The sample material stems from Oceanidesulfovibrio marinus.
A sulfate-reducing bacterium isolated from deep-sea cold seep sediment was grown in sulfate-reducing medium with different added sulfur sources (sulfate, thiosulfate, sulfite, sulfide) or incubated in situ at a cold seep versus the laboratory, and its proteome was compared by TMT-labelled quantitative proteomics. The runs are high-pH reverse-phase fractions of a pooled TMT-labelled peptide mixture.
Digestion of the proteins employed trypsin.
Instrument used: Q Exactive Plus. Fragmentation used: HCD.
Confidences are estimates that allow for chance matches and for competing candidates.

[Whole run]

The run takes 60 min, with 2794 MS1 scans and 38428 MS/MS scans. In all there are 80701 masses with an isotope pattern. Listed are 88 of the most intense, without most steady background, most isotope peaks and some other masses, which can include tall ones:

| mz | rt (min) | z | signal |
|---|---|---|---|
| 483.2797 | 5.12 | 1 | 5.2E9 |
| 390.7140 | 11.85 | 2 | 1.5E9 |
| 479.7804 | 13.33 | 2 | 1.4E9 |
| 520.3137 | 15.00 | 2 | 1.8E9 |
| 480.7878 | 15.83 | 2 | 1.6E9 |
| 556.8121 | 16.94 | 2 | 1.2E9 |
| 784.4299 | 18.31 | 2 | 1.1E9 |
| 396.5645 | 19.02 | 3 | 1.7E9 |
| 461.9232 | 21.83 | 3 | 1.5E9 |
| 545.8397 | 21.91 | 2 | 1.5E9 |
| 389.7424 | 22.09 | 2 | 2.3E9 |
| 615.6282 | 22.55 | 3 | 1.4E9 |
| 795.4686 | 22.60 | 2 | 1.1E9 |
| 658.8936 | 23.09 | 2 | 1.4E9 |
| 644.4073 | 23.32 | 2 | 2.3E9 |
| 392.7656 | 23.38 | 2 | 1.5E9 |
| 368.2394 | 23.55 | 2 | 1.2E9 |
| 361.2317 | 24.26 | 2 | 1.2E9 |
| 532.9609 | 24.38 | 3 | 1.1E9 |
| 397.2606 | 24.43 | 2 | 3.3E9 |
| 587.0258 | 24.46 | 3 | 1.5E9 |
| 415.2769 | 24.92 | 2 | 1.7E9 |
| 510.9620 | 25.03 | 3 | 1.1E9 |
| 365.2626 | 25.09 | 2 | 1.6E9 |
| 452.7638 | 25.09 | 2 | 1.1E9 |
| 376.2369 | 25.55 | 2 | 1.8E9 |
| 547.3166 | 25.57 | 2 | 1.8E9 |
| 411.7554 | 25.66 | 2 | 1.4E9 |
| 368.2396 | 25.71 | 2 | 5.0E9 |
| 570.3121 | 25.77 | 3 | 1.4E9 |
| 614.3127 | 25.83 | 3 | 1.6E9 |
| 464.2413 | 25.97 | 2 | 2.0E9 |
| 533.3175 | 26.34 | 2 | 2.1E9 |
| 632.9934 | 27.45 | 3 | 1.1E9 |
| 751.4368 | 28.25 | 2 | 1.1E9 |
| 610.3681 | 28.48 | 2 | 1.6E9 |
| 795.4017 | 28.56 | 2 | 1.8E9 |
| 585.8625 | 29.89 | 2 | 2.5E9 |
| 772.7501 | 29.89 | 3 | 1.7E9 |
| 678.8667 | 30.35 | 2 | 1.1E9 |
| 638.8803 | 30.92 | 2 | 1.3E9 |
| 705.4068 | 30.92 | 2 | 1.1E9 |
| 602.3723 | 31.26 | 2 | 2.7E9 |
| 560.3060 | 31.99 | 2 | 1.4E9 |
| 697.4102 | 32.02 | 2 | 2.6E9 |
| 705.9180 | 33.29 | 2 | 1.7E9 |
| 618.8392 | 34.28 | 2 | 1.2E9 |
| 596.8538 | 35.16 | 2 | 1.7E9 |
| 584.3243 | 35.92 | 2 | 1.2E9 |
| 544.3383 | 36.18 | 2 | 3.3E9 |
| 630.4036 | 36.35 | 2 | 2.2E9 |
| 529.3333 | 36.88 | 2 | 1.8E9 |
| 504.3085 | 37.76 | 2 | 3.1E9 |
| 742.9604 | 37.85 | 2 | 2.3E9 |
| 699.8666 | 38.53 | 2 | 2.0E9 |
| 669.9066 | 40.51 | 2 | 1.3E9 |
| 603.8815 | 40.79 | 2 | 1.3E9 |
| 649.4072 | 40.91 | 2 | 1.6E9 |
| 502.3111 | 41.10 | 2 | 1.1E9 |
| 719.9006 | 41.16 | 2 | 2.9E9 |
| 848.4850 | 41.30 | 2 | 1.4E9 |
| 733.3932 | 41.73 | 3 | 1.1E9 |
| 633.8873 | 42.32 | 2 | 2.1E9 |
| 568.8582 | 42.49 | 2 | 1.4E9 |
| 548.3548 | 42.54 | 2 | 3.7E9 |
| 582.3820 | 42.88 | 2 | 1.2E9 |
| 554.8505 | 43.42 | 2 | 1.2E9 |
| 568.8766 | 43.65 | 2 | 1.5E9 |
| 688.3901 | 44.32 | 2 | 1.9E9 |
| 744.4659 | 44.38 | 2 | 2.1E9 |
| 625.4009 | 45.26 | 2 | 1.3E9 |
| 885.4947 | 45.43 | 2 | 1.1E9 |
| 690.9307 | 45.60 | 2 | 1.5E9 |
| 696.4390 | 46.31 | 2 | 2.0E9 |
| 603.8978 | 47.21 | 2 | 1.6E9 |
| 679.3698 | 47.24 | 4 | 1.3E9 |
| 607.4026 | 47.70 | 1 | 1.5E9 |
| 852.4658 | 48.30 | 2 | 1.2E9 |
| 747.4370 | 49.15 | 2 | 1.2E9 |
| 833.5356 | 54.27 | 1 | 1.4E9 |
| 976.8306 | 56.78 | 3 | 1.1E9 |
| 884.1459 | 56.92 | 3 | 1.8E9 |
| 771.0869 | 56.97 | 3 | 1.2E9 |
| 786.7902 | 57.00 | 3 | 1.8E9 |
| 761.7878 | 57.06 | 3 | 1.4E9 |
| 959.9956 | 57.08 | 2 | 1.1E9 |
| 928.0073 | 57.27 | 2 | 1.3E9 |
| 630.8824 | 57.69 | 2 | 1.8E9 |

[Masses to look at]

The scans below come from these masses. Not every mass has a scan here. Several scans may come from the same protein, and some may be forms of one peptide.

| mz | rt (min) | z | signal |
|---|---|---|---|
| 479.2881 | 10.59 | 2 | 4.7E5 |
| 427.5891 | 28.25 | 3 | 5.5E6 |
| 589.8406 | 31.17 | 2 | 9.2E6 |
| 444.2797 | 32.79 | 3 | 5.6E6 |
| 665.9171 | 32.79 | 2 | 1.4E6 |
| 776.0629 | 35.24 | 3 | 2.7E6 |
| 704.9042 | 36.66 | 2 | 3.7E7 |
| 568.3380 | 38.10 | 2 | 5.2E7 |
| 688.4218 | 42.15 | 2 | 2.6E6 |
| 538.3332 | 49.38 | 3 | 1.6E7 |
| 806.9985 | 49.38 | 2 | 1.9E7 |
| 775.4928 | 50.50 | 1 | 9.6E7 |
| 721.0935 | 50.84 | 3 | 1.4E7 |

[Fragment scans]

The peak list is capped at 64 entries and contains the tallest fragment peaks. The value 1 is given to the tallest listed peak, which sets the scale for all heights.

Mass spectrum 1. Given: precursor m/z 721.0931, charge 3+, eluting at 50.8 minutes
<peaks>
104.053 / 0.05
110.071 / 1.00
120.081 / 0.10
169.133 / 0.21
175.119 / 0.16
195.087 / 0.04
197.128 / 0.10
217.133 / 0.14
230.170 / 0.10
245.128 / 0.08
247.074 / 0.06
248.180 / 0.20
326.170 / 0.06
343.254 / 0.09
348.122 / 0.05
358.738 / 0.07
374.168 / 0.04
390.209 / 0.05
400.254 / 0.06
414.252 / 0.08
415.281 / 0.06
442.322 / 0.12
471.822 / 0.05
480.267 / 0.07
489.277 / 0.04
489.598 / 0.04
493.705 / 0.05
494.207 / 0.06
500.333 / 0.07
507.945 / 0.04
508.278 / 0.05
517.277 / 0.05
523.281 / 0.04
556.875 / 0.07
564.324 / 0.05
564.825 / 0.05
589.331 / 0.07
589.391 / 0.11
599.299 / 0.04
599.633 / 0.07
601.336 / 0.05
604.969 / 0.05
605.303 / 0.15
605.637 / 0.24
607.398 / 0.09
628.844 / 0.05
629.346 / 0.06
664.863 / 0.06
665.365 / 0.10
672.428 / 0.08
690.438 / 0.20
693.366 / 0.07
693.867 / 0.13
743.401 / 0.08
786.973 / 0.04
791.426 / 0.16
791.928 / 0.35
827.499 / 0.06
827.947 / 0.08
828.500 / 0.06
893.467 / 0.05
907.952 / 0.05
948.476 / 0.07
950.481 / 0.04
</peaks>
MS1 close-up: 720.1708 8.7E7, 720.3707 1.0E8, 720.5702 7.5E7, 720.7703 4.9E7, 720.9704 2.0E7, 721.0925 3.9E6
Best candidate: (tmt)-K(tmt)EILGLTPFDLATER
Probability correct: 0.90
Protein: histidine kinase (E8L03_14565, A0ABX6NKB1)
Assignments:
* 120.081 = imm. F
* 175.119 = y1
* 230.170 = intact tag
* 358.738 = b2(2+)
* 415.281 = b3(2+)
* 471.822 = b4(2+)
* 500.333 = b5(2+)
* 556.875 = b6(2+)
* 589.331 = y5
* 607.398 = b7(2+)
* 786.973 = b10(2+)
* 948.476 = y8

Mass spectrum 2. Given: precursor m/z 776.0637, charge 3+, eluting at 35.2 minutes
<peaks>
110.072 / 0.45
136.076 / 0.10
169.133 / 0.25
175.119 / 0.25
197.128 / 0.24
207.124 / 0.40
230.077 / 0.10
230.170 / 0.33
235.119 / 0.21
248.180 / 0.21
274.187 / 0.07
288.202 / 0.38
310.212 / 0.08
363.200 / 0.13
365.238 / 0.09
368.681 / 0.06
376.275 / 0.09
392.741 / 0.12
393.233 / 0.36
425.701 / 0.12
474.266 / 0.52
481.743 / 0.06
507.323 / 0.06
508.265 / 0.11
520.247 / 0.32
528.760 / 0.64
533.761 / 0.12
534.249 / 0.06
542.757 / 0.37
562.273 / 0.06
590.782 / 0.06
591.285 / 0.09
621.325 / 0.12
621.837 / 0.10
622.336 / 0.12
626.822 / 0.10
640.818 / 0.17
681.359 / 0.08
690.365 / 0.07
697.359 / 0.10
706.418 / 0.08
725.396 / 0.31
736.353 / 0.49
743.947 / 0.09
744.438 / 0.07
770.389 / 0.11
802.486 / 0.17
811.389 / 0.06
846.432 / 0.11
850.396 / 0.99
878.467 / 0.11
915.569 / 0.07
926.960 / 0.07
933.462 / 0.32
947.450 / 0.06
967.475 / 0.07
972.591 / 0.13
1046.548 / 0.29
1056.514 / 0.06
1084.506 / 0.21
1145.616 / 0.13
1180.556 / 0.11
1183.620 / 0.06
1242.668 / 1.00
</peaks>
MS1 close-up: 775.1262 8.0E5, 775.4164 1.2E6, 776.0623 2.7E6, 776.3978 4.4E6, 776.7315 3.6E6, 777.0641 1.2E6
Best candidate: (tmt)-YPMDNPHPVLSASVDGEIR
Probability correct: 0.99
Protein: histidine kinase (E8L03_14565, A0ABX6NKB1)
Assignments:
* 110.072 = imm. H
* 136.076 = imm. Y
* 169.133 = int PV-28
* 175.119 = y1
* 197.128 = int PV
* 207.124 = int PH-28
* 230.077 = int DN
* 230.170 = intact tag
* 235.119 = int PH
* 288.202 = y2
* 310.212 = int PVL
* 365.238 = a1
* 393.233 = b1
* 474.266 = y4
* 534.249 = b7-17(2+)
* 542.757 = b7(2+)
* 591.285 = b8(2+)
* 621.325 = b3
* 621.837 = y12(2+)
* 622.336 = y12(2+)+i
* 640.818 = b9(2+)
* 681.359 = y13-18(2+)
* 690.365 = y13(2+)
* 697.359 = b10(2+)
* 736.353 = b4
* 770.389 = parent-17(3+)
* 811.389 = b13-17(2+)
* 846.432 = y8
* 850.396 = b5
* 926.960 = b15(2+)
* 933.462 = y9
* 947.450 = b6
* 967.475 = y18(2+)
* 1046.548 = y10
* 1056.514 = a7
* 1084.506 = b7
* 1145.616 = y11
* 1242.668 = y12

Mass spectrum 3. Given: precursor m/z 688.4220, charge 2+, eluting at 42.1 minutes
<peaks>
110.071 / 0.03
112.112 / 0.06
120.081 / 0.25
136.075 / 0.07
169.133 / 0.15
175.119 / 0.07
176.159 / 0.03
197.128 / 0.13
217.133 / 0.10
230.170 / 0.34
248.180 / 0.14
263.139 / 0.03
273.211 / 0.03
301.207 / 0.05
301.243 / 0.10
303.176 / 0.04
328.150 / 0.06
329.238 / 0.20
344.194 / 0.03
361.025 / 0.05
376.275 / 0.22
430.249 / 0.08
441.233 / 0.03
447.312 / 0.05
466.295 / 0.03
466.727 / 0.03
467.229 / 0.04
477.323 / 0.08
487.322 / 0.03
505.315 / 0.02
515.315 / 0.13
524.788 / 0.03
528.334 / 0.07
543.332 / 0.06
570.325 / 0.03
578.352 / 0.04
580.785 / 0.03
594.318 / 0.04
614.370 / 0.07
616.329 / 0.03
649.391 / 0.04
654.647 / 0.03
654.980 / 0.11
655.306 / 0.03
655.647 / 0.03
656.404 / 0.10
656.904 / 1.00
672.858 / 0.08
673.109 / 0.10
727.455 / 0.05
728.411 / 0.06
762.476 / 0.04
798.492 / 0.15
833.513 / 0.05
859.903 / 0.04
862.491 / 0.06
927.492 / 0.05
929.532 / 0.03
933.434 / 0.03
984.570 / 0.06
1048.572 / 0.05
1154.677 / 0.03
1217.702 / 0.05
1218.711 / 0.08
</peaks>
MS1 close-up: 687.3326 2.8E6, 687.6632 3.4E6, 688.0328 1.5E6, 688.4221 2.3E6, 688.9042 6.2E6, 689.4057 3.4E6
Best candidate: (tmt)-AEIALAMAK(tmt)
Probability correct: 0.99
Protein: histidine kinase (E8L03_14565, A0ABX6NKB1)
Assignments:
* 230.170 = intact tag
* 273.211 = a1
* 301.207 = b1
* 376.275 = y1
* 430.249 = b2
* 447.312 = y2
* 543.332 = b3
* 578.352 = y3
* 614.370 = b4
* 649.391 = y4
* 727.455 = b5
* 762.476 = y5
* 798.492 = b6
* 833.513 = y6
* 929.532 = b7

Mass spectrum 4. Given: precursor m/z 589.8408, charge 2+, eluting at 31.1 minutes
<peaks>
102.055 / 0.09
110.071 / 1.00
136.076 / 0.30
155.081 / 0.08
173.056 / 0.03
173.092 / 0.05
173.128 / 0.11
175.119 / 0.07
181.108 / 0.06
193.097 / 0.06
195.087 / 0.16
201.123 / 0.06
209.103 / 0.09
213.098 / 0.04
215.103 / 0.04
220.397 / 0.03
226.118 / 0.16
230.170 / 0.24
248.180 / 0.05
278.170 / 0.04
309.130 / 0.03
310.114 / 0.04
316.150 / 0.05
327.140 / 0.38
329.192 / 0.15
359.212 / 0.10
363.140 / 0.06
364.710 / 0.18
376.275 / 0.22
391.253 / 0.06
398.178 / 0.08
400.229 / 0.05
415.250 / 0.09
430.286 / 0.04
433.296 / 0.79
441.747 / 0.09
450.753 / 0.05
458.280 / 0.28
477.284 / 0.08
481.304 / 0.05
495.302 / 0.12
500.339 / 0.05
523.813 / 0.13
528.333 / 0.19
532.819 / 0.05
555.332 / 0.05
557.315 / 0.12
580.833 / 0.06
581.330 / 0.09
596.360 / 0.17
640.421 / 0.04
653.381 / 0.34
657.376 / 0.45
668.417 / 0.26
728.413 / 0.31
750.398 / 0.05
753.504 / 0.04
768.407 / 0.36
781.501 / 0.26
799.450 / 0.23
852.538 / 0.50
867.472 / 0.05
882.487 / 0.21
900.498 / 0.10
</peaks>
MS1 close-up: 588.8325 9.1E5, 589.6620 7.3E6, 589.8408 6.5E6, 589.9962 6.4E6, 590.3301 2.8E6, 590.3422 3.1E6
Best candidate: (tmt)-EVPILAHGN
Probability correct: 0.99
Protein: histidine kinase (E8L03_14565, A0ABX6NKB1)
Assignments:
* 102.055 = imm. E
* 110.071 = imm. H
* 173.056 = y2-17
* 230.170 = intact tag
* 309.130 = y3-18
* 310.114 = y3-17
* 327.140 = y3
* 359.212 = b1
* 398.178 = y4
* 430.286 = a2
* 458.280 = b2
* 495.302 = b7(2+)
* 523.813 = b8(2+)
* 555.332 = b3
* 580.833 = parent-18(2+)
* 581.330 = parent-17(2+)
* 640.421 = a4
* 668.417 = b4
* 753.504 = a5
* 781.501 = b5
* 852.538 = b6

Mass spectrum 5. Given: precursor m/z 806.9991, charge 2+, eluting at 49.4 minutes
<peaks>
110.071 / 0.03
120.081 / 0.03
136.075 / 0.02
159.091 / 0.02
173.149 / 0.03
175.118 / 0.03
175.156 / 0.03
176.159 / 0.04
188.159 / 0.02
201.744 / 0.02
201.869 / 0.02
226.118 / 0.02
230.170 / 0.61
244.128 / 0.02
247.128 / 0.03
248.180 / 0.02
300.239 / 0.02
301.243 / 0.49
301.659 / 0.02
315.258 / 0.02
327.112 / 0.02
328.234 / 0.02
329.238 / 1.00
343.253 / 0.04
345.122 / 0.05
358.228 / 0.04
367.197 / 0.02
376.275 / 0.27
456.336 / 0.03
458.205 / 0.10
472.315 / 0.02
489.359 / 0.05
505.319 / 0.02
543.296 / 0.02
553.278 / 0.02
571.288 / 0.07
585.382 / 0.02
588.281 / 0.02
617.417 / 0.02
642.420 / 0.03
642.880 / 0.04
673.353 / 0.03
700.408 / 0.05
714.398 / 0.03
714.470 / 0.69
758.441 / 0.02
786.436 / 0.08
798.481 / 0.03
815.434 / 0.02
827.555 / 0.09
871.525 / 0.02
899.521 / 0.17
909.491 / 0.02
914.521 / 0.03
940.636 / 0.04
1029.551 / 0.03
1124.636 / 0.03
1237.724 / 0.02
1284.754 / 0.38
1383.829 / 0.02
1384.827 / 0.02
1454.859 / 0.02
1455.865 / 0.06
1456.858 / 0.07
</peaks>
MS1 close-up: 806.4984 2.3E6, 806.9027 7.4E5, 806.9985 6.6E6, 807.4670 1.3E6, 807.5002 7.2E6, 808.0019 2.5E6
Best candidate: (tmt)-VPSC(cam)LLPQLK(tmt)
Probability correct: 0.99
Protein: histidine kinase (E8L03_14565, A0ABX6NKB1)
Assignments:
* 226.118 = int PQ
* 230.170 = intact tag
* 301.243 = a1
* 327.112 = int PSC(cam)-18
* 329.238 = b1
* 345.122 = int PSC(cam)
* 376.275 = y1
* 458.205 = int PSC(cam)L
* 489.359 = y2
* 571.288 = int PSC(cam)LL
* 617.417 = y3
* 642.880 = y9(2+)
* 673.353 = b4
* 714.470 = y4
* 758.441 = a5
* 786.436 = b5
* 798.481 = parent-17(2+)
* 827.555 = y5
* 871.525 = a6
* 899.521 = b6
* 940.636 = y6
* 1124.636 = b8
* 1237.724 = b9
* 1284.754 = y9

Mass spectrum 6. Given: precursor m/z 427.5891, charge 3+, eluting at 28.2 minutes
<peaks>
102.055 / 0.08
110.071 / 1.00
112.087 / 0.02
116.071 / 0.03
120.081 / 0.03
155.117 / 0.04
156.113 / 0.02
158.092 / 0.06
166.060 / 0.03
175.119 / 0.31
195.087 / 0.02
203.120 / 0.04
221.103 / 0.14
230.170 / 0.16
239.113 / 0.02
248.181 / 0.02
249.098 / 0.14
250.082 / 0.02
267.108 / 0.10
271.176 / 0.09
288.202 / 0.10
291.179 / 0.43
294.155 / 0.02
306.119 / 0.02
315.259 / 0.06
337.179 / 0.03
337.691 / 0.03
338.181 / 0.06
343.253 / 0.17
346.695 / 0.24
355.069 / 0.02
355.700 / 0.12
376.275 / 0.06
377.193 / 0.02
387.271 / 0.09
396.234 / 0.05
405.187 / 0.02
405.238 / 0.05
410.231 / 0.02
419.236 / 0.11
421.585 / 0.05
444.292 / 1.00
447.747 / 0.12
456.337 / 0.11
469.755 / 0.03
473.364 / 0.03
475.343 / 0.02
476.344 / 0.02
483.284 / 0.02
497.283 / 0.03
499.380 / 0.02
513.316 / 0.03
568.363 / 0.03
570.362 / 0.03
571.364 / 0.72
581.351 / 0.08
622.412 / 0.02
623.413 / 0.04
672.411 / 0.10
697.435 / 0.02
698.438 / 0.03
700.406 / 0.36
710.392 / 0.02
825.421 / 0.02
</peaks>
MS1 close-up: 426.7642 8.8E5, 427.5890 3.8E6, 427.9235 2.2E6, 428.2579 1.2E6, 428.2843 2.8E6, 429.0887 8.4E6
Best candidate: (tmt)-LLDEHGVIR
Probability correct: 0.99
Protein: histidine kinase (E8L03_14565, A0ABX6NKB1)
Assignments:
* 102.055 = imm. E
* 110.071 = imm. H
* 112.087 = imm. R-17
* 158.092 = y1-17
* 175.119 = y1
* 195.087 = int HG
* 230.170 = intact tag
* 239.113 = int EH-28
* 249.098 = int EH-18
* 267.108 = int EH
* 271.176 = y2-17
* 288.202 = y2
* 291.179 = y5(2+)
* 294.155 = int HGV
* 315.259 = a1
* 343.253 = b1
* 346.695 = y6-18(2+)
* 355.700 = y6(2+)
* 387.271 = y3
* 410.231 = b5-18(2+)
* 419.236 = b5(2+)
* 421.585 = parent-18(3+)
* 444.292 = y4
* 447.747 = b6(2+)
* 456.337 = b2
* 469.755 = y8(2+)
* 497.283 = b7(2+)
* 571.364 = b3
* 581.351 = y5
* 672.411 = a4
* 700.406 = b4
* 710.392 = y6
* 825.421 = y7

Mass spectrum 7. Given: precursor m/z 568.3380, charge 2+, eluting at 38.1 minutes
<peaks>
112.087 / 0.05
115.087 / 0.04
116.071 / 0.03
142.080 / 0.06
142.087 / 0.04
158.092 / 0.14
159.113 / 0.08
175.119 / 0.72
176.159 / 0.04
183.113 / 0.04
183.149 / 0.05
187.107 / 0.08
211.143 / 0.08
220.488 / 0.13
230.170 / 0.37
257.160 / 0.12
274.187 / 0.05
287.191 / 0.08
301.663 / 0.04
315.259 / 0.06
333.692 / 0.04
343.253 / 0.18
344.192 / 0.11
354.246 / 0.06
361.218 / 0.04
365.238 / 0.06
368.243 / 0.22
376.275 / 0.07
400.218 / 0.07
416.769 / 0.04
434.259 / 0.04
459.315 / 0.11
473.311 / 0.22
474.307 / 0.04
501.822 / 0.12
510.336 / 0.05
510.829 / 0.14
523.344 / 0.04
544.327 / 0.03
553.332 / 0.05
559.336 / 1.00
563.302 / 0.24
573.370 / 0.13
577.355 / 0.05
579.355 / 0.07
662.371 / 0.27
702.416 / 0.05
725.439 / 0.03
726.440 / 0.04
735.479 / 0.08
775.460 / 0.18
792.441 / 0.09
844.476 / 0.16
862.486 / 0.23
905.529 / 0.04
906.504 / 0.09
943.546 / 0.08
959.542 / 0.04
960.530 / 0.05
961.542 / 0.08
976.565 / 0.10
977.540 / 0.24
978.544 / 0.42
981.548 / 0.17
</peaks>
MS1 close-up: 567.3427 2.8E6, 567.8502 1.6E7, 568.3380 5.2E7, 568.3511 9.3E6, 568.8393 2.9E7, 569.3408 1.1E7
Best candidate: (tmt)-GFEVLSVR
Probability correct: 0.99
Protein: DUF2207 domain-containing protein (DQK91_17735, A0A6P1ZFX4)
Assignments:
* 112.087 = imm. R-17
* 158.092 = y1-17
* 159.113 = int SV-28
* 175.119 = y1
* 187.107 = int SV
* 230.170 = intact tag
* 257.160 = y2-17
* 274.187 = y2
* 287.191 = b1
* 344.192 = y3-17
* 361.218 = y3
* 434.259 = b2
* 474.307 = y4
* 559.336 = parent-18(2+)
* 563.302 = b3
* 573.370 = y5
* 662.371 = b4
* 702.416 = y6
* 775.460 = b5
* 844.476 = b6-18
* 862.486 = b6
* 943.546 = b7-18

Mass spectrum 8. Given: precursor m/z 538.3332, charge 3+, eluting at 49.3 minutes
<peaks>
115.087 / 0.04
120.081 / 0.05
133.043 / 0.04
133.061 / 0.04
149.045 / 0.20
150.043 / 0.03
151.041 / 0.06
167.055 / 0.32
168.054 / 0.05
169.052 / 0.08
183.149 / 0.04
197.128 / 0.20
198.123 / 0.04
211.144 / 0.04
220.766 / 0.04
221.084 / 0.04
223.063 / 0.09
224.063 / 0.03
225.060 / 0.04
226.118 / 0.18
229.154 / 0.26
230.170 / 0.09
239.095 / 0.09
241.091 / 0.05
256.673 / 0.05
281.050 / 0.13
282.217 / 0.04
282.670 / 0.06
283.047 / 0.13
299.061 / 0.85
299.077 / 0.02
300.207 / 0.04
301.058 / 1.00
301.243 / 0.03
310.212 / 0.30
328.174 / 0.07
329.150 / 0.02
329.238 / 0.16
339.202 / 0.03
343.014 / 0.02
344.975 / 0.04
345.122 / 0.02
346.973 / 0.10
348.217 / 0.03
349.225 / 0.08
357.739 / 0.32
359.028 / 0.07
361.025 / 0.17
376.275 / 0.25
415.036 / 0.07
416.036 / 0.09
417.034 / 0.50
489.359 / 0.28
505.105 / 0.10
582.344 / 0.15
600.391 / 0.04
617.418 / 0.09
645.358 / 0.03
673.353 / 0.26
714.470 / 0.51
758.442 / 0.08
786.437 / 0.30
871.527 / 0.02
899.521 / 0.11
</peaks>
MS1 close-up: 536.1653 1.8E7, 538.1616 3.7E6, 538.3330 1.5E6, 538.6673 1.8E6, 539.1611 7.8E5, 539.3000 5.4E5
The same neutral mass as scan 5, in a different charge state and at about the same time. Shared peaks include that scan's b1, b4, b5, b6, y1, y2, y3 and y4.
Best candidate: (tmt)-VPSC(cam)LLPQLK(tmt)
Probability correct: 0.99
Protein: histidine kinase (E8L03_14565, A0ABX6NKB1)
Assignments:
* 133.043 = imm. C(cam)
* 230.170 = intact tag
* 301.243 = a1
* 329.238 = b1
* 339.202 = int LPQ
* 345.122 = int PSC(cam)
* 349.225 = y4-17(2+)
* 357.739 = y4(2+)
* 376.275 = y1
* 489.359 = y2
* 600.391 = y3-17
* 617.418 = y3
* 645.358 = a4
* 673.353 = b4
* 714.470 = y4
* 758.442 = a5
* 786.437 = b5
* 871.527 = a6
* 899.521 = b6

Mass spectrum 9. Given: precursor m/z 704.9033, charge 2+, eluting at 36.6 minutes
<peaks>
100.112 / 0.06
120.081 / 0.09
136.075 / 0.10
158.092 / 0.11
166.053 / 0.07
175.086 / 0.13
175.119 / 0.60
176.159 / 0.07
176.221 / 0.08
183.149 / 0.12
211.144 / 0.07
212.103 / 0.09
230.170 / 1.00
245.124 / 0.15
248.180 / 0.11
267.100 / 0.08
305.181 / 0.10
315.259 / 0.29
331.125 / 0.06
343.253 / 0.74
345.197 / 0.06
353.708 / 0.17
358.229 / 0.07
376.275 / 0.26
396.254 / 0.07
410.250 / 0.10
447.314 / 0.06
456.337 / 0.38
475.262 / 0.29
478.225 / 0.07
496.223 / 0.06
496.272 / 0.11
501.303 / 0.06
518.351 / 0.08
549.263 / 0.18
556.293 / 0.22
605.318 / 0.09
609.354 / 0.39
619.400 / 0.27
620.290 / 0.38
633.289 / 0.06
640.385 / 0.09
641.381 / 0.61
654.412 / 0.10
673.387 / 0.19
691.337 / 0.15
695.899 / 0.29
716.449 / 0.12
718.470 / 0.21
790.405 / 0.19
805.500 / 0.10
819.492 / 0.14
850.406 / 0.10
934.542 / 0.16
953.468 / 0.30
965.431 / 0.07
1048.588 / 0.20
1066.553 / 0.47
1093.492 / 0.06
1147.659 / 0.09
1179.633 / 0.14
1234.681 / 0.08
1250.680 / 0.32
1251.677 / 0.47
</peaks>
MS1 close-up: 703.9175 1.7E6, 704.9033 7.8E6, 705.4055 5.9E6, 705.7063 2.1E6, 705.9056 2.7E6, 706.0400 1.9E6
Best candidate: (tmt)-LLYVSENVSR
Probability correct: 0.99
Protein: histidine kinase (E8L03_14565, A0ABX6NKB1)
Assignments:
* 136.075 = imm. Y
* 158.092 = y1-17
* 175.119 = y1
* 230.170 = intact tag
* 245.124 = y2-17
* 315.259 = a1
* 331.125 = int SEN
* 343.253 = b1
* 456.337 = b2
* 475.262 = y4
* 619.400 = b3
* 691.337 = y6
* 695.899 = parent-18(2+)
* 718.470 = b4
* 790.405 = y7
* 805.500 = b5
* 934.542 = b6
* 953.468 = y8
* 1048.588 = b7
* 1066.553 = y9
* 1147.659 = b8
* 1234.681 = b9

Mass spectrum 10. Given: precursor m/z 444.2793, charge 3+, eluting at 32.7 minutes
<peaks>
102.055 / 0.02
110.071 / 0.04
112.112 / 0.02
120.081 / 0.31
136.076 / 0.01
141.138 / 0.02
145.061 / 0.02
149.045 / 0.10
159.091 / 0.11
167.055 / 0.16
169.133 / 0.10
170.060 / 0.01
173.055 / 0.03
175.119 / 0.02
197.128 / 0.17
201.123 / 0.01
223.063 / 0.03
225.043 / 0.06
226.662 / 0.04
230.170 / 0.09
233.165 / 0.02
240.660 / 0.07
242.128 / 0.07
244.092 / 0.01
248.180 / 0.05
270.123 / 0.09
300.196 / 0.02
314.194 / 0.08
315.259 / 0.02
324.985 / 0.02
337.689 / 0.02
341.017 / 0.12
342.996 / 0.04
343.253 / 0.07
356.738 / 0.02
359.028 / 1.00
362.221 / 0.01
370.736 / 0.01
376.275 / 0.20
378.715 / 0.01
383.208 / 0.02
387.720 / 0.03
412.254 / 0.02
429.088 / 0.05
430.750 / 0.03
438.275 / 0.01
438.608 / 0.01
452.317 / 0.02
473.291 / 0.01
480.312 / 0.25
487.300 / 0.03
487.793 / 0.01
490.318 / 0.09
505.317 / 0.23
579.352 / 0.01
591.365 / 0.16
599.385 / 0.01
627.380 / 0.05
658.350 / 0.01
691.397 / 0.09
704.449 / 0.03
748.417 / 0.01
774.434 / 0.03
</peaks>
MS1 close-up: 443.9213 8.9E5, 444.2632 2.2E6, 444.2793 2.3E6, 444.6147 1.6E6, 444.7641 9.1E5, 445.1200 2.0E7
Best candidate: (tmt)-IHFLTNK(tmt)
Probability correct: 0.99
Protein: DUF2207 domain-containing protein (DQK91_17735, A0A6P1ZFX4)
Assignments:
* 110.071 = imm. H
* 120.081 = imm. F
* 230.170 = intact tag
* 240.660 = b2(2+)
* 314.194 = b3(2+)
* 315.259 = a1
* 343.253 = b1
* 370.736 = b4(2+)
* 376.275 = y1
* 412.254 = b5-18(2+)
* 438.275 = parent-18(3+)
* 438.608 = parent-17(3+)
* 452.317 = a2
* 473.291 = y2-17
* 480.312 = b2
* 490.318 = y2
* 591.365 = y3
* 599.385 = a3
* 627.380 = b3
* 704.449 = y4

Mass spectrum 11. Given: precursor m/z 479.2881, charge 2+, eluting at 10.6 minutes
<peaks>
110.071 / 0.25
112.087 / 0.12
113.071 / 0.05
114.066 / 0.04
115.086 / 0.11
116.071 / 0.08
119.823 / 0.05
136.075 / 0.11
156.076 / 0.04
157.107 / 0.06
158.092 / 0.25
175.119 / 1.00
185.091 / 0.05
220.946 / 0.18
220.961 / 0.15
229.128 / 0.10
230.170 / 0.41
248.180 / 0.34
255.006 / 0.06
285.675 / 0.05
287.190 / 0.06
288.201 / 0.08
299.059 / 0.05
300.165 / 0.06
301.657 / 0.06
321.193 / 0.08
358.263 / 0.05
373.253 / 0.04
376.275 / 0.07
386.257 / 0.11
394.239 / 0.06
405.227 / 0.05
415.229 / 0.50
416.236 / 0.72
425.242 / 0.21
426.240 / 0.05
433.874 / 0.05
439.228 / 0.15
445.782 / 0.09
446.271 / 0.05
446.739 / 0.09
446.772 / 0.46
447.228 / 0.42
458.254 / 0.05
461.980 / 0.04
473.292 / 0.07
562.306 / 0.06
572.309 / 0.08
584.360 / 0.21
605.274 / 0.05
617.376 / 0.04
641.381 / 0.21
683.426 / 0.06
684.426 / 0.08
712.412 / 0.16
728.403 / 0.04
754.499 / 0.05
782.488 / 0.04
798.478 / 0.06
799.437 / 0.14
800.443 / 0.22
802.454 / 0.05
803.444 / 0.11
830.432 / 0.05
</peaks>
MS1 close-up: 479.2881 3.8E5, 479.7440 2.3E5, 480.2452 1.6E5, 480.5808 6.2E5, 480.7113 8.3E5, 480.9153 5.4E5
Best candidate: (tmt)-GVSPAAAR
Probability correct: 0.95
Protein: DUF2207 domain-containing protein (DQK91_17735, A0A6P1ZFX4)
Assignments:
* 112.087 = imm. R-17
* 157.107 = y1-18
* 158.092 = y1-17
* 175.119 = y1
* 229.128 = y2-17
* 230.170 = intact tag
* 287.190 = b1
* 300.165 = y3-17
* 358.263 = a2
* 386.257 = b2
* 473.292 = b3
* 572.309 = y6
* 641.381 = b5
* 712.412 = b6

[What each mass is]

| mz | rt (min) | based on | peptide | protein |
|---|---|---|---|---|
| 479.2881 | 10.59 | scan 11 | (tmt)-GVSPAAAR | DUF2207 domain-containing protein (A0A6P1ZFX4) |
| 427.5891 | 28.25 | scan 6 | (tmt)-LLDEHGVIR | histidine kinase (A0ABX6NKB1) |
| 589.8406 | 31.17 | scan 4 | (tmt)-EVPILAHGN | histidine kinase (A0ABX6NKB1) |
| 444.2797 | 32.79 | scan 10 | (tmt)-IHFLTNK(tmt) | DUF2207 domain-containing protein (A0A6P1ZFX4) |
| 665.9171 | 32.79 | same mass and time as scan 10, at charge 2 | (tmt)-IHFLTNK(tmt) | DUF2207 domain-containing protein (A0A6P1ZFX4) |
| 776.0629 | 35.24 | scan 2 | (tmt)-YPMDNPHPVLSASVDGEIR | histidine kinase (A0ABX6NKB1) |
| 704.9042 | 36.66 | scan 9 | (tmt)-LLYVSENVSR | histidine kinase (A0ABX6NKB1) |
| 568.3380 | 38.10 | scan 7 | (tmt)-GFEVLSVR | DUF2207 domain-containing protein (A0A6P1ZFX4) |
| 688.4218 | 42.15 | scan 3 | (tmt)-AEIALAMAK(tmt) | histidine kinase (A0ABX6NKB1) |
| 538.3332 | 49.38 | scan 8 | (tmt)-VPSC(cam)LLPQLK(tmt) | histidine kinase (A0ABX6NKB1) |
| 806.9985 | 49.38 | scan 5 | (tmt)-VPSC(cam)LLPQLK(tmt) | histidine kinase (A0ABX6NKB1) |
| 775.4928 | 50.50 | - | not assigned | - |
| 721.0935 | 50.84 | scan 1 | (tmt)-K(tmt)EILGLTPFDLATER | histidine kinase (A0ABX6NKB1) |

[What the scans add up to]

- Scans 1, 2, 3, 4, 5, 6, 8 and 9: 7 peptides of histidine kinase (E8L03_14565, A0ABX6NKB1). These scans cover residues 24-32, 119-137, 160-169, 373-381, 402-411, 546-560 and 591-599 of its 872 residues.
- Scans 7, 10 and 11: 3 peptides of DUF2207 domain-containing protein (DQK91_17735, A0A6P1ZFX4). These scans cover residues 95-102, 294-301 and 400-406 of its 647 residues.